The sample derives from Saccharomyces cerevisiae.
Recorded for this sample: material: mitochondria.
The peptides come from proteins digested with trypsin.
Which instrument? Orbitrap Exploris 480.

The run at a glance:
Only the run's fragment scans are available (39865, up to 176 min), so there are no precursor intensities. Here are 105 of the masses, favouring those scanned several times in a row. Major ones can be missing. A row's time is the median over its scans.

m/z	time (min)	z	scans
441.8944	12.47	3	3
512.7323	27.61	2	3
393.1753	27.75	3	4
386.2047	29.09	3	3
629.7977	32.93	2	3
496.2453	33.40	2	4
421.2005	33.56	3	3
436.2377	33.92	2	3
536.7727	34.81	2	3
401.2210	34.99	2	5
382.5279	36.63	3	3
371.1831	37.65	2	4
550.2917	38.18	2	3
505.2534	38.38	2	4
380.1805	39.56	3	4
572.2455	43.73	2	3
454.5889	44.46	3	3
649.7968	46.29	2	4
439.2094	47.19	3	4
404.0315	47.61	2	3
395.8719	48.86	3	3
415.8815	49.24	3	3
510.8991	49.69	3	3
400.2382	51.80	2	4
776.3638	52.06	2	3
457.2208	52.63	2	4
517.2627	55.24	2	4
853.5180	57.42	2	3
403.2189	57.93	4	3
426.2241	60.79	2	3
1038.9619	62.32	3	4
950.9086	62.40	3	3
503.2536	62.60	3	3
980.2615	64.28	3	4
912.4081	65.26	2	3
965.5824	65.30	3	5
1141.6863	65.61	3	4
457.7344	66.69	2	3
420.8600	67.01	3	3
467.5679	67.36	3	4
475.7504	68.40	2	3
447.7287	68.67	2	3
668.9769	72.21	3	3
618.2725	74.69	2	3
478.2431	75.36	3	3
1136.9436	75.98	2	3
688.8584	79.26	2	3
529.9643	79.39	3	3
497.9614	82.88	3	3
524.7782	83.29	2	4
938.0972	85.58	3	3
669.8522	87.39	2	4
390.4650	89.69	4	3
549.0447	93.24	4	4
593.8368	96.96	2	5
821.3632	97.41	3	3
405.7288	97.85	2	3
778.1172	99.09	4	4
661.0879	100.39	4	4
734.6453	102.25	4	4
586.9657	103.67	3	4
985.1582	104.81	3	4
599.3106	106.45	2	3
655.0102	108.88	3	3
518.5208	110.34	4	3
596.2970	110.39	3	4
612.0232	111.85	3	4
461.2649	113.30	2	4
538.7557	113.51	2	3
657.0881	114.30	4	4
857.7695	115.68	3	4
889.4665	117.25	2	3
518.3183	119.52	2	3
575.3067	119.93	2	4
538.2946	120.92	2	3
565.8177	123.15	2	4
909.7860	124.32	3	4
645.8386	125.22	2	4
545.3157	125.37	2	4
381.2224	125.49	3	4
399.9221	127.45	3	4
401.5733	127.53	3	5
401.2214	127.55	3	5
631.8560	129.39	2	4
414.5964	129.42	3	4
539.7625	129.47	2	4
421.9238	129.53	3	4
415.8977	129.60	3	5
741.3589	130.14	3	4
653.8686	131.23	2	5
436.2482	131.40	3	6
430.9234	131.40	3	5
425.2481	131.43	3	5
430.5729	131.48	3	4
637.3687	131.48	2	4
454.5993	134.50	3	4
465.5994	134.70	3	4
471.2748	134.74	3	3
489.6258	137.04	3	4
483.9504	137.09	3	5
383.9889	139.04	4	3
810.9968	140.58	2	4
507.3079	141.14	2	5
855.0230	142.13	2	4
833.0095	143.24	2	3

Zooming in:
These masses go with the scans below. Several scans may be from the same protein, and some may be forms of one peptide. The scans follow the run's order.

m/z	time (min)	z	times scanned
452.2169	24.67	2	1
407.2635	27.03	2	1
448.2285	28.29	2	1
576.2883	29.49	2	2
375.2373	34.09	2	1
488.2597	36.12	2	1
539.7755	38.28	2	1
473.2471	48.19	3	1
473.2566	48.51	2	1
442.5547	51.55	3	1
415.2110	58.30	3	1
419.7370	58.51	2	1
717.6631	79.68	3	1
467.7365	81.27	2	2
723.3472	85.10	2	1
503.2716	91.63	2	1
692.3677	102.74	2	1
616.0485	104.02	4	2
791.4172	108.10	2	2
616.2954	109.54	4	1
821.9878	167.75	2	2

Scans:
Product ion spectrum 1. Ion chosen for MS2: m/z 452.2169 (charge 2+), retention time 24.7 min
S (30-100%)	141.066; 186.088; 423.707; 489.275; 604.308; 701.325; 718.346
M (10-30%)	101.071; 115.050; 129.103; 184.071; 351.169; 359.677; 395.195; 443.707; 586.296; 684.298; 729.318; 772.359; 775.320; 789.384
Top candidate: NANLN(deam)NSR [0.60]; else NANLNN(deam)SR [0.30]
Fragment assignments, assuming the first: {"b2": 186.09, "y6-NH3²⁺": 351.17, "y6²⁺": 359.68, "y7²⁺": 395.20, "parent-NH3²⁺": 443.71, "y5-H2O": 586.30, "y5": 604.31, "y6-NH3": 701.33, "y6": 718.35, "b7": 729.32, "y7-NH3": 772.36, "y7": 789.38}

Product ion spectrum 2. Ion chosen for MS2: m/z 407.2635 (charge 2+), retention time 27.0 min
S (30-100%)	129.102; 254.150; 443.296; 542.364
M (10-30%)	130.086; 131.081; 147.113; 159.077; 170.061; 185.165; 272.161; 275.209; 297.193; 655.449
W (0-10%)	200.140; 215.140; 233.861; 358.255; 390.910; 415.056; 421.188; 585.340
Top candidate: GTLVPAKK [0.99]
Fragment assignments: {"y1-H2O": 129.10, "y1-NH3": 130.09, "a2": 131.08, "y1": 147.11, "b2": 159.08, "int. AK": 200.14, "int. TL": 215.14, "b3-H2O": 254.15, "b3": 272.16, "y2": 275.21, "int. PAK": 297.19, "y4": 443.30, "y5": 542.36, "y6": 655.45}

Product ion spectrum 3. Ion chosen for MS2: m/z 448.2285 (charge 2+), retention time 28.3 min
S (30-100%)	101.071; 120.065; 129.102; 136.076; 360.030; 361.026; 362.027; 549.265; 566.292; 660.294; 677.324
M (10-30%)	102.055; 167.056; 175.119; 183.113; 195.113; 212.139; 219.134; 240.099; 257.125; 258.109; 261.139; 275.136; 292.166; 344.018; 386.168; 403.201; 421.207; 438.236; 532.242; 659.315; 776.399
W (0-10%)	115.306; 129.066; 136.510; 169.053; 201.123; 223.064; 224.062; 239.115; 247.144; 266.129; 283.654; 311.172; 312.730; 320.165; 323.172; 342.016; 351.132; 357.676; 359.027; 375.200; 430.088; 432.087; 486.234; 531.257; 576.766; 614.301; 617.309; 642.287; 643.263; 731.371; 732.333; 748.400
Top candidate: KYEQQVT [0.98]
Fragment assignments: {"Imm-Q": 101.07, "y1-H2O": 102.06, "y1": 120.07, "Imm-Y": 136.08, "y2-H2O": 201.12, "y2": 219.13, "b4-H2O²⁺": 266.13, "b4²⁺": 275.14, "b2": 292.17, "int. EQQ": 386.17, "b3-H2O": 403.20, "b3": 421.21, "b4-H2O": 531.26, "b4-NH3": 532.24, "b4": 549.27, "b5-H2O": 659.32, "b5-NH3": 660.29, "b5": 677.32, "a6": 748.40, "b6": 776.40}

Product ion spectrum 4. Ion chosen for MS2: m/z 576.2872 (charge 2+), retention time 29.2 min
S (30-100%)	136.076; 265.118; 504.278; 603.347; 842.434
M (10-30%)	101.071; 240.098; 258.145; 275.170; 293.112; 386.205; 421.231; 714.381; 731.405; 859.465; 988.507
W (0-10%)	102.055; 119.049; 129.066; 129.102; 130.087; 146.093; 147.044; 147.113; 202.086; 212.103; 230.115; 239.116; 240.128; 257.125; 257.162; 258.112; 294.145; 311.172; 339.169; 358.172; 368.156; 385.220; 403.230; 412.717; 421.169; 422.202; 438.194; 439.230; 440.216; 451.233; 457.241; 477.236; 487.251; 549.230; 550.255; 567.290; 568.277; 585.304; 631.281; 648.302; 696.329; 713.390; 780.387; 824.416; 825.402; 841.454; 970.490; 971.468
Top candidate: YEQQVTQQK [0.99]
Fragment assignments: {"Imm-Q": 101.07, "Imm-E": 102.06, "y1-H2O": 129.10, "y1-NH3": 130.09, "Imm-Y": 136.08, "y1": 147.11, "int. TQ-H2O": 212.10, "int. TQ": 230.12, "int. QQ": 257.13, "y2-H2O": 257.16, "y2-NH3": 258.15, "a2": 265.12, "y2": 275.17, "b2": 293.11, "int. TQQ": 358.17, "y3-H2O": 385.22, "y3-NH3": 386.21, "y3": 403.23, "b3": 421.17, "y7-H2O²⁺": 421.23, "int. QQVT": 457.24, "y4-NH3": 487.25, "y4": 504.28, "b4": 549.23, "y5": 603.35, "b5": 648.30, "y6-H2O": 713.39, "y6-NH3": 714.38, "y6": 731.41, "y7-H2O": 841.45, "y7-NH3": 842.43, "y7": 859.47, "y8-H2O": 970.49, "y8": 988.51}

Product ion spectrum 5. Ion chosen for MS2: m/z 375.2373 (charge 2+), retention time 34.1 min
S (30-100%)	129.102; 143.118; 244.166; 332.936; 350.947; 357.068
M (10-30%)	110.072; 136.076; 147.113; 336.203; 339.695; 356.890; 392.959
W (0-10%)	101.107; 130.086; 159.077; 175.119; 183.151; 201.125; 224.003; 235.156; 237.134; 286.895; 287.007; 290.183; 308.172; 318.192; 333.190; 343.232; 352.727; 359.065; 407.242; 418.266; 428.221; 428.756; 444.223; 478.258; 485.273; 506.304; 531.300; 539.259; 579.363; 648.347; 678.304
Top candidate: GIHVVPK [0.98]
Fragment assignments: {"Imm-K": 101.11, "Imm-H": 110.07, "y1-H2O": 129.10, "y1-NH3": 130.09, "a2": 143.12, "y1": 147.11, "y2": 244.17, "y5²⁺": 290.18, "b3": 308.17, "int. HVV": 336.20, "y3": 343.23, "b4": 407.24, "b5": 506.30, "y5": 579.36}

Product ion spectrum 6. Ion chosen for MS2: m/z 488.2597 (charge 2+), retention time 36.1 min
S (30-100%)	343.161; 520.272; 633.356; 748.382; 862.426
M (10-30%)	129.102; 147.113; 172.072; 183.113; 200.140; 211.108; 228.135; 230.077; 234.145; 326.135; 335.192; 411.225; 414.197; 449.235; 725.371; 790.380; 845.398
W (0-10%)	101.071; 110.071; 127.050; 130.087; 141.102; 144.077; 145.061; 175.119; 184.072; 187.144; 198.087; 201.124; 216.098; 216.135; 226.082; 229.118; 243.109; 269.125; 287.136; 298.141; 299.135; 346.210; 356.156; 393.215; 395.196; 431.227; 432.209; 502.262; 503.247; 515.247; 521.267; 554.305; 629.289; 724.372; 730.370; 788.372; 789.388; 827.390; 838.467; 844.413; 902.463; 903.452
Top candidate: INDIANTSK [0.99]
Fragment assignments: {"y1-H2O": 129.10, "y1-NH3": 130.09, "y1": 147.11, "int. NT-H2O": 198.09, "a2": 200.14, "int. DI-CO": 201.12, "b2-NH3": 211.11, "int. NT": 216.10, "y2-H2O": 216.14, "b2": 228.14, "int. DI": 229.12, "int. ND": 230.08, "y2": 234.15, "int. ANT-H2O": 269.13, "int. ANT": 287.14, "b3-NH3": 326.14, "y3": 335.19, "b3": 343.16, "int. NDIA": 414.20, "y4-H2O": 431.23, "y4-NH3": 432.21, "y4": 449.24, "y5-H2O": 502.26, "y5-NH3": 503.25, "y5": 520.27, "y6": 633.36, "y7-H2O": 730.37, "y7": 748.38, "y8-H2O": 844.41, "y8-NH3": 845.40, "y8": 862.43}

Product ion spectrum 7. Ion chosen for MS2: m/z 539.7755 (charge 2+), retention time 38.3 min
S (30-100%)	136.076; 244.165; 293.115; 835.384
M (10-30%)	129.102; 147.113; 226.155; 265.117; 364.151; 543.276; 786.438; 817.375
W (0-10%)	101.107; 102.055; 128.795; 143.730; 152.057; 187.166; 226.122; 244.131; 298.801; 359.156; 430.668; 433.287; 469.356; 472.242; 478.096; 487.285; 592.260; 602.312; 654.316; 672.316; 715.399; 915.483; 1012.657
Top candidate: YEALDKDPK [0.99]
Fragment assignments: {"Imm-K": 101.11, "Imm-E": 102.06, "y1-H2O": 129.10, "Imm-Y": 136.08, "y1": 147.11, "y2-H2O": 226.16, "int. DK": 244.13, "y2": 244.17, "a2": 265.12, "b2": 293.12, "int. DKD": 359.16, "b3": 364.15, "int. LDKD": 472.24, "y4": 487.29, "b5": 592.26, "y5": 602.31, "y6": 715.40, "y7": 786.44, "b7-H2O": 817.38, "b7": 835.38, "y8": 915.48}

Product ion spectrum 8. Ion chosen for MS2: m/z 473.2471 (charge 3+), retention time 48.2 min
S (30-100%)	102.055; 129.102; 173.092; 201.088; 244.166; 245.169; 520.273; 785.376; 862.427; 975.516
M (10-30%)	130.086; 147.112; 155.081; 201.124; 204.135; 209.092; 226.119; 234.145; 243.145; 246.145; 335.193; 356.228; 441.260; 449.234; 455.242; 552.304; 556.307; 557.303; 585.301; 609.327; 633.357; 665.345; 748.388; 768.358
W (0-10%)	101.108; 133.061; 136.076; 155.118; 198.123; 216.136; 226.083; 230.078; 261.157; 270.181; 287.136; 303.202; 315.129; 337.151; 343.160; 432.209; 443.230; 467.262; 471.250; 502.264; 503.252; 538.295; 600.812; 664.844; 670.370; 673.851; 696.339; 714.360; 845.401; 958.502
Against scan 6, this peptide measures about 442.21 Da heavier. Recurring here: that scan's y1, y2, y3, y4, y5, y6, y7 and y8. Shifted by that mass: that scan's b3 to 785.38 (b7 here).
Top candidate: AENKINDIANTSK [0.99]
Fragment assignments: {"Imm-K": 101.11, "Imm-E": 102.06, "y1-H2O": 129.10, "y1-NH3": 130.09, "y1": 147.11, "a2": 173.09, "b2": 201.09, "y2-H2O": 216.14, "int. ND": 230.08, "y2": 234.15, "int. NK": 243.15, "a3": 287.14, "b3": 315.13, "y3": 335.19, "int. IND": 343.16, "int. NKI": 356.23, "y4-NH3": 432.21, "b4": 443.23, "y4": 449.23, "y5-H2O": 502.26, "y5-NH3": 503.25, "y5": 520.27, "b5-H2O": 538.30, "y10²⁺": 552.30, "b5": 556.31, "y11-NH3²⁺": 600.81, "y11²⁺": 609.33, "y6": 633.36, "y12-H2O²⁺": 664.84, "y12-NH3²⁺": 665.35, "y12²⁺": 673.85, "y7": 748.39, "b7-NH3": 768.36, "b7": 785.38, "y8-NH3": 845.40, "y8": 862.43, "y9-NH3": 958.50, "y9": 975.52}

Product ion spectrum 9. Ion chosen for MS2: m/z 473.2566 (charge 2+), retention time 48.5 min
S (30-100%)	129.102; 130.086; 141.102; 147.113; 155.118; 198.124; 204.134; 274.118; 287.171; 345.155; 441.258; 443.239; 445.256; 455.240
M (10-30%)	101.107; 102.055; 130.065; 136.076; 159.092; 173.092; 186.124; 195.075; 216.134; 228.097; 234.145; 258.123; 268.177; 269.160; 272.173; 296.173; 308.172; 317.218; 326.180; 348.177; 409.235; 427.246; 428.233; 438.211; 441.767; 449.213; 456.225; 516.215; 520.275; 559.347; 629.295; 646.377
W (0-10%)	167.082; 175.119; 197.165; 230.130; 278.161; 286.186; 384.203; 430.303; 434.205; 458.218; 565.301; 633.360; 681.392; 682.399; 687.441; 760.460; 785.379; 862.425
Top candidate: (pyro)-QM(ox)KELIGK [0.99]
Fragment assignments: {"Imm-K": 101.11, "Imm-E": 102.06, "y1-H2O": 129.10, "y1-NH3": 130.09, "y1": 147.11, "y2-H2O": 186.12, "b2-CH4SO": 195.08, "y2": 204.13, "y3": 317.22, "y4": 430.30, "parent-CH4SO²⁺": 441.26, "b4": 516.22, "y5": 559.35, "b5-CH4SO": 565.30, "b5": 629.30, "y6": 687.44}

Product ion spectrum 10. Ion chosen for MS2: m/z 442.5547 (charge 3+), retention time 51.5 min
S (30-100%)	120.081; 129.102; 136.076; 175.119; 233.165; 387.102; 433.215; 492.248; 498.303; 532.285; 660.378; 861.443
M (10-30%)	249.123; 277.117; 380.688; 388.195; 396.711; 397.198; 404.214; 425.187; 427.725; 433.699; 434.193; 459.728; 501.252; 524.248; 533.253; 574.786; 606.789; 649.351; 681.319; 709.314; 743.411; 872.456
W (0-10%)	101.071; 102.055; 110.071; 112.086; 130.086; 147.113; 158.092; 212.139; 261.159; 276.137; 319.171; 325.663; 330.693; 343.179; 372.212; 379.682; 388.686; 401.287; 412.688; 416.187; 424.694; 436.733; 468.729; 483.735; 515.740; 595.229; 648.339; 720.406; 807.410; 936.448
Top candidate: LFEEM(ox)KVNSGR [0.99]
Fragment assignments: {"Imm-E": 102.06, "Imm-R-NH3": 112.09, "Imm-F": 120.08, "y1-NH3": 158.09, "y1": 175.12, "a2": 233.17, "int. FE-CO": 249.12, "b2": 261.16, "int. M(ox)K": 276.14, "int. FE": 277.12, "y3": 319.17, "y6²⁺": 330.69, "y7-CH4SO²⁺": 372.21, "b6-H2O²⁺": 388.69, "y7²⁺": 404.21, "y4-NH3": 416.19, "y4": 433.22, "y8-CH4SO²⁺": 436.73, "y8-H2O²⁺": 459.73, "y8²⁺": 468.73, "y9-CH4SO²⁺": 501.25, "y9-H2O²⁺": 524.25, "y5": 532.29, "y9²⁺": 533.25, "y10-CH4SO²⁺": 574.79, "y10²⁺": 606.79, "y6": 660.38, "y7-CH4SO": 743.41, "y7": 807.41, "y8-CH4SO": 872.46, "y8": 936.45}

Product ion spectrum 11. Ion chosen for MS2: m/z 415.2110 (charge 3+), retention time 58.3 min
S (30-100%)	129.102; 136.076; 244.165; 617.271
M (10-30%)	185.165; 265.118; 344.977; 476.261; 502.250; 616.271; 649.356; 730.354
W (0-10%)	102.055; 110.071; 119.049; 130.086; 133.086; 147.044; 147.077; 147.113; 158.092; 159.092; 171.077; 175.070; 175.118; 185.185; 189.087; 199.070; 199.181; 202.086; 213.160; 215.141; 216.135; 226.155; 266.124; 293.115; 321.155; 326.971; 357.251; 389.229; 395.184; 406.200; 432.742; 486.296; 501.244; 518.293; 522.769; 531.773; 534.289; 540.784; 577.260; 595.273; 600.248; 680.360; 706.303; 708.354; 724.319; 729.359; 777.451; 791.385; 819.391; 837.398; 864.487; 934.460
Top candidate: YESSKYELPK [0.99]
Fragment assignments: {"Imm-E": 102.06, "y1-H2O": 129.10, "y1-NH3": 130.09, "Imm-Y": 136.08, "int. SS-CO": 147.08, "y1": 147.11, "int. SS": 175.07, "int. SK": 216.14, "y2-H2O": 226.16, "y2": 244.17, "a2": 265.12, "b2": 293.12, "y3": 357.25, "y6²⁺": 389.23, "int. YEL": 406.20, "y7²⁺": 432.74, "y8²⁺": 476.26, "y4": 486.30, "y9-H2O²⁺": 531.77, "int. KYEL": 534.29, "y9²⁺": 540.78, "b5-H2O": 577.26, "b5": 595.27, "y5": 649.36, "y6": 777.45, "y7": 864.49}

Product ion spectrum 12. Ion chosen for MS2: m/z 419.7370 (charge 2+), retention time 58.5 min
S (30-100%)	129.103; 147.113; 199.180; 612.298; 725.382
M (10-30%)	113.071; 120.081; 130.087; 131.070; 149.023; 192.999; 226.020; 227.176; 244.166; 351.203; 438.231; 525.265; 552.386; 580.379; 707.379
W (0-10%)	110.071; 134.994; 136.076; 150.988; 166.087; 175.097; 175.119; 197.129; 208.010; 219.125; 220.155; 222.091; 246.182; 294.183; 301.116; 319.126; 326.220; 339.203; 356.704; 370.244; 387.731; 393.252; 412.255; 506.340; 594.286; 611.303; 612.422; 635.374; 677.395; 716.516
Top candidate: ILSSSGFK [0.99]
Fragment assignments: {"Imm-F": 120.08, "y1-H2O": 129.10, "y1-NH3": 130.09, "y1": 147.11, "a2": 199.18, "b2": 227.18, "y2": 294.18, "int. SSSG": 319.13, "y3": 351.20, "y4": 438.23, "y5": 525.27, "y6-H2O": 594.29, "y6": 612.30, "y7-H2O": 707.38, "y7": 725.38}

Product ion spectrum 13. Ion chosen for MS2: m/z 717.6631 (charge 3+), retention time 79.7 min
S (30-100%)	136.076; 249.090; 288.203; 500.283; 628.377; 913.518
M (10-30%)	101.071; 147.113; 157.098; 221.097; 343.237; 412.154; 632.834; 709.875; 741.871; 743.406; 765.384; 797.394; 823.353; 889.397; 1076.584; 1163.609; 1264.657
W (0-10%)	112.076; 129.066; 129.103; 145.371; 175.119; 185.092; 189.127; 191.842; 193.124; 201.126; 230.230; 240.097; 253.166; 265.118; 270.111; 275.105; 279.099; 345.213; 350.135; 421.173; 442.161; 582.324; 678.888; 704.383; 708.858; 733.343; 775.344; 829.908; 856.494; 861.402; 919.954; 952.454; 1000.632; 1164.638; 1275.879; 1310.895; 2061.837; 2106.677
Top candidate: M(ox)TYEQAM(ox)TSYGIDKPDLR [0.99]
Fragment assignments: {"Imm-Q": 101.07, "Imm-Y": 136.08, "y1": 175.12, "b2-CH4SO": 185.09, "a2": 221.10, "b2": 249.09, "int. TY": 265.12, "y2": 288.20, "b3": 412.15, "int. YEQ": 421.17, "y4": 500.28, "y5": 628.38, "y11²⁺": 632.83, "y13-NH3²⁺": 733.34, "y13²⁺": 741.87, "y6": 743.41, "y14-NH3²⁺": 797.39, "y7": 856.49, "y15-H2O²⁺": 861.40, "y8": 913.52, "y9": 1076.58, "y10": 1163.61, "y11": 1264.66}

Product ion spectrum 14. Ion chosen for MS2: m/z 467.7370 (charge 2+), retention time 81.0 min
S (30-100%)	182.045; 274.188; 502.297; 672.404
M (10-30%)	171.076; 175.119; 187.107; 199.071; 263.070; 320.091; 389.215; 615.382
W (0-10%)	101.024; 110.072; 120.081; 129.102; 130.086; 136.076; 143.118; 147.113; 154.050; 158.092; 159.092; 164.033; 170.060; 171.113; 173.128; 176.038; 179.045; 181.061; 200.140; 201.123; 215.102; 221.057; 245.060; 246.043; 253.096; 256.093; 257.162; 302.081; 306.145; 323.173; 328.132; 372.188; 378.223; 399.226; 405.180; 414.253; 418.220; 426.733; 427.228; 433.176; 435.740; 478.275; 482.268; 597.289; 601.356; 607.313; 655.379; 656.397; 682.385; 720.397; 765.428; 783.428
Top candidate: DM(ox)GLLDVR [0.99]
Fragment assignments: {"int. GL-CO": 143.12, "y1-NH3": 158.09, "int. GL": 171.11, "y1": 175.12, "int. DV-CO": 187.11, "b2-CH4SO": 199.07, "int. DV": 215.10, "b2-H2O": 245.06, "b3-CH4SO": 256.09, "y2-NH3": 257.16, "b2": 263.07, "y2": 274.19, "b3-H2O": 302.08, "b3": 320.09, "y3-NH3": 372.19, "y3": 389.22, "int. GLLD": 399.23, "a4": 405.18, "b4": 433.18, "parent-CH4SO²⁺": 435.74, "y4": 502.30, "b6-CH4SO": 597.29, "y5": 615.38, "y6-NH3": 655.38, "y6": 672.40}

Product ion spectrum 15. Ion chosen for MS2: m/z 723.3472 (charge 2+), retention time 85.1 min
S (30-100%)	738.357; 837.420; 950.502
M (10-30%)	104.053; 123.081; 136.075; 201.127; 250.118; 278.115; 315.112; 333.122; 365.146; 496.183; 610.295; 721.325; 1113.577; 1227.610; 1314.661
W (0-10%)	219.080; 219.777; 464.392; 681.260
Top candidate: MSNYLVQNYGTR [0.99]
Fragment assignments: {"Imm-M": 104.05, "Imm-Y": 136.08, "b2": 219.08, "int. NY-CO": 250.12, "int. NY": 278.12, "b3-H2O": 315.11, "b3": 333.12, "int. SNY": 365.15, "b4": 496.18, "y5": 610.30, "y6-NH3": 721.33, "y6": 738.36, "y7": 837.42, "y8": 950.50, "y9": 1113.58, "y10": 1227.61, "y11": 1314.66}

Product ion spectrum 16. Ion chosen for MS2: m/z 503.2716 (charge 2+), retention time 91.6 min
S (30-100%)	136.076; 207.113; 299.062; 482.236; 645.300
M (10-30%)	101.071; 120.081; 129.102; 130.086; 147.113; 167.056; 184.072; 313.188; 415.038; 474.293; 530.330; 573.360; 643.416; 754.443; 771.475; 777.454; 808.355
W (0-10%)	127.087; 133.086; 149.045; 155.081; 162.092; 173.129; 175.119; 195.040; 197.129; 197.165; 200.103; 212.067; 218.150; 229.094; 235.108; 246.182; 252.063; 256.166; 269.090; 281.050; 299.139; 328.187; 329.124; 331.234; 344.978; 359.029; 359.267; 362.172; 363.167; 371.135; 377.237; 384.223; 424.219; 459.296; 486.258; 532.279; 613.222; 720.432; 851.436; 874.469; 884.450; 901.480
Top candidate: NNGFVDLVK [0.99]
Fragment assignments: {"Imm-F": 120.08, "y1-H2O": 129.10, "y1-NH3": 130.09, "y1": 147.11, "b2-NH3": 212.07, "b2": 229.09, "y2": 246.18, "b3-NH3": 269.09, "y3": 359.27, "y4": 474.29, "y5": 573.36, "y6": 720.43, "y7": 777.45, "y8-NH3": 874.47}

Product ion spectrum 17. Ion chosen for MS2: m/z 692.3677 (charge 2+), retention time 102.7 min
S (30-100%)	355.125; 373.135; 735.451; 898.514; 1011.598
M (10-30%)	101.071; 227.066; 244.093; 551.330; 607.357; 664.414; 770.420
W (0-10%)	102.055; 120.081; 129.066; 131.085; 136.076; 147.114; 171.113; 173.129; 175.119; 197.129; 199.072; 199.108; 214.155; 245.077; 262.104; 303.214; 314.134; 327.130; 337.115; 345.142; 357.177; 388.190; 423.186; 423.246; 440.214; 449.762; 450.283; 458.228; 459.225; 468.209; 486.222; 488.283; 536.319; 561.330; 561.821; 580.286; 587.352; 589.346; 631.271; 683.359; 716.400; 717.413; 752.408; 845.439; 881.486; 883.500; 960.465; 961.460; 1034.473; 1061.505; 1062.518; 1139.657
Top candidate: unidentified

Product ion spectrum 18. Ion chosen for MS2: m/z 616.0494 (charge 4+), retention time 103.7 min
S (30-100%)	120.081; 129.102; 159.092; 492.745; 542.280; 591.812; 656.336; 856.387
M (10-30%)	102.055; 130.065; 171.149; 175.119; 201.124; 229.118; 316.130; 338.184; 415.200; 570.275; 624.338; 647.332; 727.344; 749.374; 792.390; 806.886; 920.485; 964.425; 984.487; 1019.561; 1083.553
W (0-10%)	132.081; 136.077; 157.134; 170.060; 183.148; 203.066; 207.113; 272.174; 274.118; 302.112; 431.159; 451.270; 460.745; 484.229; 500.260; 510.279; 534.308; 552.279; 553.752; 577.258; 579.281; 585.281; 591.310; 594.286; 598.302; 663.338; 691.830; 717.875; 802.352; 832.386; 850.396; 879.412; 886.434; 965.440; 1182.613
Top candidate: IKDSFNGSDWEVVKEEM(ox)IYR [0.98]
Fragment assignments: {"Imm-E": 102.06, "Imm-F": 120.08, "Imm-Y": 136.08, "Imm-W": 159.09, "y1": 175.12, "int. EV-CO": 201.12, "int. DS": 203.07, "int. EV": 229.12, "int. DW-CO": 274.12, "int. DW": 302.11, "int. WE": 316.13, "y2": 338.18, "int. WEV": 415.20, "int. DWE": 431.16, "y3": 451.27, "y7-CH4SO²⁺": 460.75, "y7-NH3²⁺": 484.23, "y7²⁺": 492.75, "y8-CH4SO²⁺": 510.28, "y8²⁺": 542.28, "b5": 591.31, "y9²⁺": 591.81, "y4": 598.30, "y10-CH4SO²⁺": 624.34, "y10-H2O²⁺": 647.33, "y10²⁺": 656.34, "y5": 727.34, "y11²⁺": 749.37, "y6-CH4SO": 792.39, "y12²⁺": 806.89, "b8-NH3": 832.39, "y13²⁺": 850.40, "y6": 856.39, "y7-CH4SO": 920.49, "b9": 964.43, "y7": 984.49, "y8": 1083.55, "y9": 1182.61}

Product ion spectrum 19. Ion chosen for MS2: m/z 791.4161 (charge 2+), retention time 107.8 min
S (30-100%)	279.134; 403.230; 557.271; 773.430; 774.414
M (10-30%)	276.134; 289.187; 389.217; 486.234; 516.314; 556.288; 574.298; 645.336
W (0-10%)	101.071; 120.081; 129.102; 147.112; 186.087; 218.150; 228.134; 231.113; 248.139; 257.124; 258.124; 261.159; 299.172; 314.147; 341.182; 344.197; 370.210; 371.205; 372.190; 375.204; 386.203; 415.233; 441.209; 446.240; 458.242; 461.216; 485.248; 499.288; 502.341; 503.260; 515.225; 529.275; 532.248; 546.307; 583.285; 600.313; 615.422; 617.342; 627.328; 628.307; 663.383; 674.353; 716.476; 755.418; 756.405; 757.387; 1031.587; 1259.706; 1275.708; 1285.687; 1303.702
Top candidate: KLFILTSNNNGTPY [0.75]
Fragment assignments: {"Imm-F": 120.08, "y2": 279.13, "b4": 502.34, "b5": 615.42, "b6": 716.48, "b9": 1031.59, "a12": 1275.71, "b12-H2O": 1285.69, "b12": 1303.70}

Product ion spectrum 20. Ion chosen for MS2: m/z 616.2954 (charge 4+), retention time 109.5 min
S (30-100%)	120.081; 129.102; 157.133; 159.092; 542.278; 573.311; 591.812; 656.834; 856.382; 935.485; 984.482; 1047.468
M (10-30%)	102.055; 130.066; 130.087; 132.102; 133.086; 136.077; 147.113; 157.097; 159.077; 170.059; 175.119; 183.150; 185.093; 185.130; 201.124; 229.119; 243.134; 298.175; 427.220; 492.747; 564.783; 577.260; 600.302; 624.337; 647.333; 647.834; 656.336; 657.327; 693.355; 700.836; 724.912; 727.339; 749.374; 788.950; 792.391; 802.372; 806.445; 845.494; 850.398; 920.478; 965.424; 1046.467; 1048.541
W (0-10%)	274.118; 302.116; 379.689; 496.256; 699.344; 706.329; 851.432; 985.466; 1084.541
Relative to scan 18, this peptide measures about 0.98 Da heavier. Shared peaks include that scan's y5, y6, y7, y7²⁺, y8²⁺, y9²⁺, y10²⁺ and y11²⁺. Moved by the same mass: scan 18's b9 to 965.42.
Top candidate: IKDSFN(deam)GSDWEVVKEEM(ox)IYR [0.85]
Fragment assignments: {"Imm-E": 102.06, "Imm-F": 120.08, "Imm-Y": 136.08, "Imm-W": 159.09, "y1": 175.12, "b4-NH3": 427.22, "y7²⁺": 492.75, "y8²⁺": 542.28, "b5-H2O": 573.31, "y9²⁺": 591.81, "y10-CH4SO²⁺": 624.34, "y10-H2O²⁺": 647.33, "y10-H2O²⁺ isotope": 647.83, "y10²⁺": 656.34, "y10²⁺ isotope": 656.83, "b6": 706.33, "y5": 727.34, "y11²⁺": 749.37, "y6-CH4SO": 792.39, "b8": 850.40, "y6": 856.38, "y7-CH4SO": 920.48, "b9": 965.42, "y7": 984.48}

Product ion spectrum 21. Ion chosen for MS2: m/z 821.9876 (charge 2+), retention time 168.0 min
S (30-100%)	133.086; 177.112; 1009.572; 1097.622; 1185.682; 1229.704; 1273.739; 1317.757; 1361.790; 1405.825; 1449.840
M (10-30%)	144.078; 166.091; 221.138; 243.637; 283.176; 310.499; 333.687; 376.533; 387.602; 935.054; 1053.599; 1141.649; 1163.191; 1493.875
Top candidate: unassigned

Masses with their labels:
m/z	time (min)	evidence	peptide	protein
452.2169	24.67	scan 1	NANLN(deam)NSR (site uncertain)	RTN2
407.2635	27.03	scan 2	GTLVPAKK	MSD1
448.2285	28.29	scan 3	KYEQQVT	COX14
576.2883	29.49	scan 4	YEQQVTQQK	COX14
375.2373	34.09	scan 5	GIHVVPK	RSM26
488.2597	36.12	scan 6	INDIANTSK	TIM18
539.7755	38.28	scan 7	YEALDKDPK	CBP3
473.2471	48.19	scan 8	AENKINDIANTSK	TIM18
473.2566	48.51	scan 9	(pyro)-QM(ox)KELIGK	RSM26
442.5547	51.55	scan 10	LFEEM(ox)KVNSGR	CBP3
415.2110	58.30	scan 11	YESSKYELPK	CBP3
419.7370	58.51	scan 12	ILSSSGFK	RSM26
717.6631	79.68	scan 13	M(ox)TYEQAM(ox)TSYGIDKPDLR	MSD1
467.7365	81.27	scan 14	DM(ox)GLLDVR	GUT2
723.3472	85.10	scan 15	MSNYLVQNYGTR	GUT2
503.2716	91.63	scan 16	NNGFVDLVK	TIM18
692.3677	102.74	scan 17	unassigned	-
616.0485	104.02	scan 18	IKDSFNGSDWEVVKEEM(ox)IYR	RSM26
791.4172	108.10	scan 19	KLFILTSNNNGTPY (uncertain)	RSM26, if the peptide is right
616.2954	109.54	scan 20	IKDSFN(deam)GSDWEVVKEEM(ox)IYR	RSM26
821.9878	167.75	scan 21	unassigned	-

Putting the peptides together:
- Scans 2 and 13: 2 peptides of Aspartate--tRNA ligase, mitochondrial (MSD1, P15179). These scans cover residues 303-310 and 320-337 of its 658 residues.
- Scans 3 and 4: 2 peptides of Cytochrome c oxidase assembly protein COX14 (COX14, P39103). These scans cover residues 43-52 of its 70 residues.
- Scans 5, 9, 12, 18 and 20: 4 peptides of Small ribosomal subunit protein mS42 (RSM26, P47141). These scans cover residues 7-13, 28-35, 123-142 and 199-206 of its 266 residues. Scan 19 may belong here too.
- Scans 6, 8 and 16: 3 peptides of Mitochondrial import inner membrane translocase subunit TIM18 (TIM18, Q08749). These scans cover residues 44-56 and 168-176 of its 192 residues.
- Scans 7, 10 and 11: 3 peptides of Protein CBP3, mitochondrial (CBP3, P21560). These scans cover residues 81-90, 198-208 and 314-322 of its 335 residues.
- Scans 14 and 15: 2 peptides of Glycerol-3-phosphate dehydrogenase, mitochondrial (GUT2, P32191). These scans cover residues 345-352 and 519-530 of its 649 residues.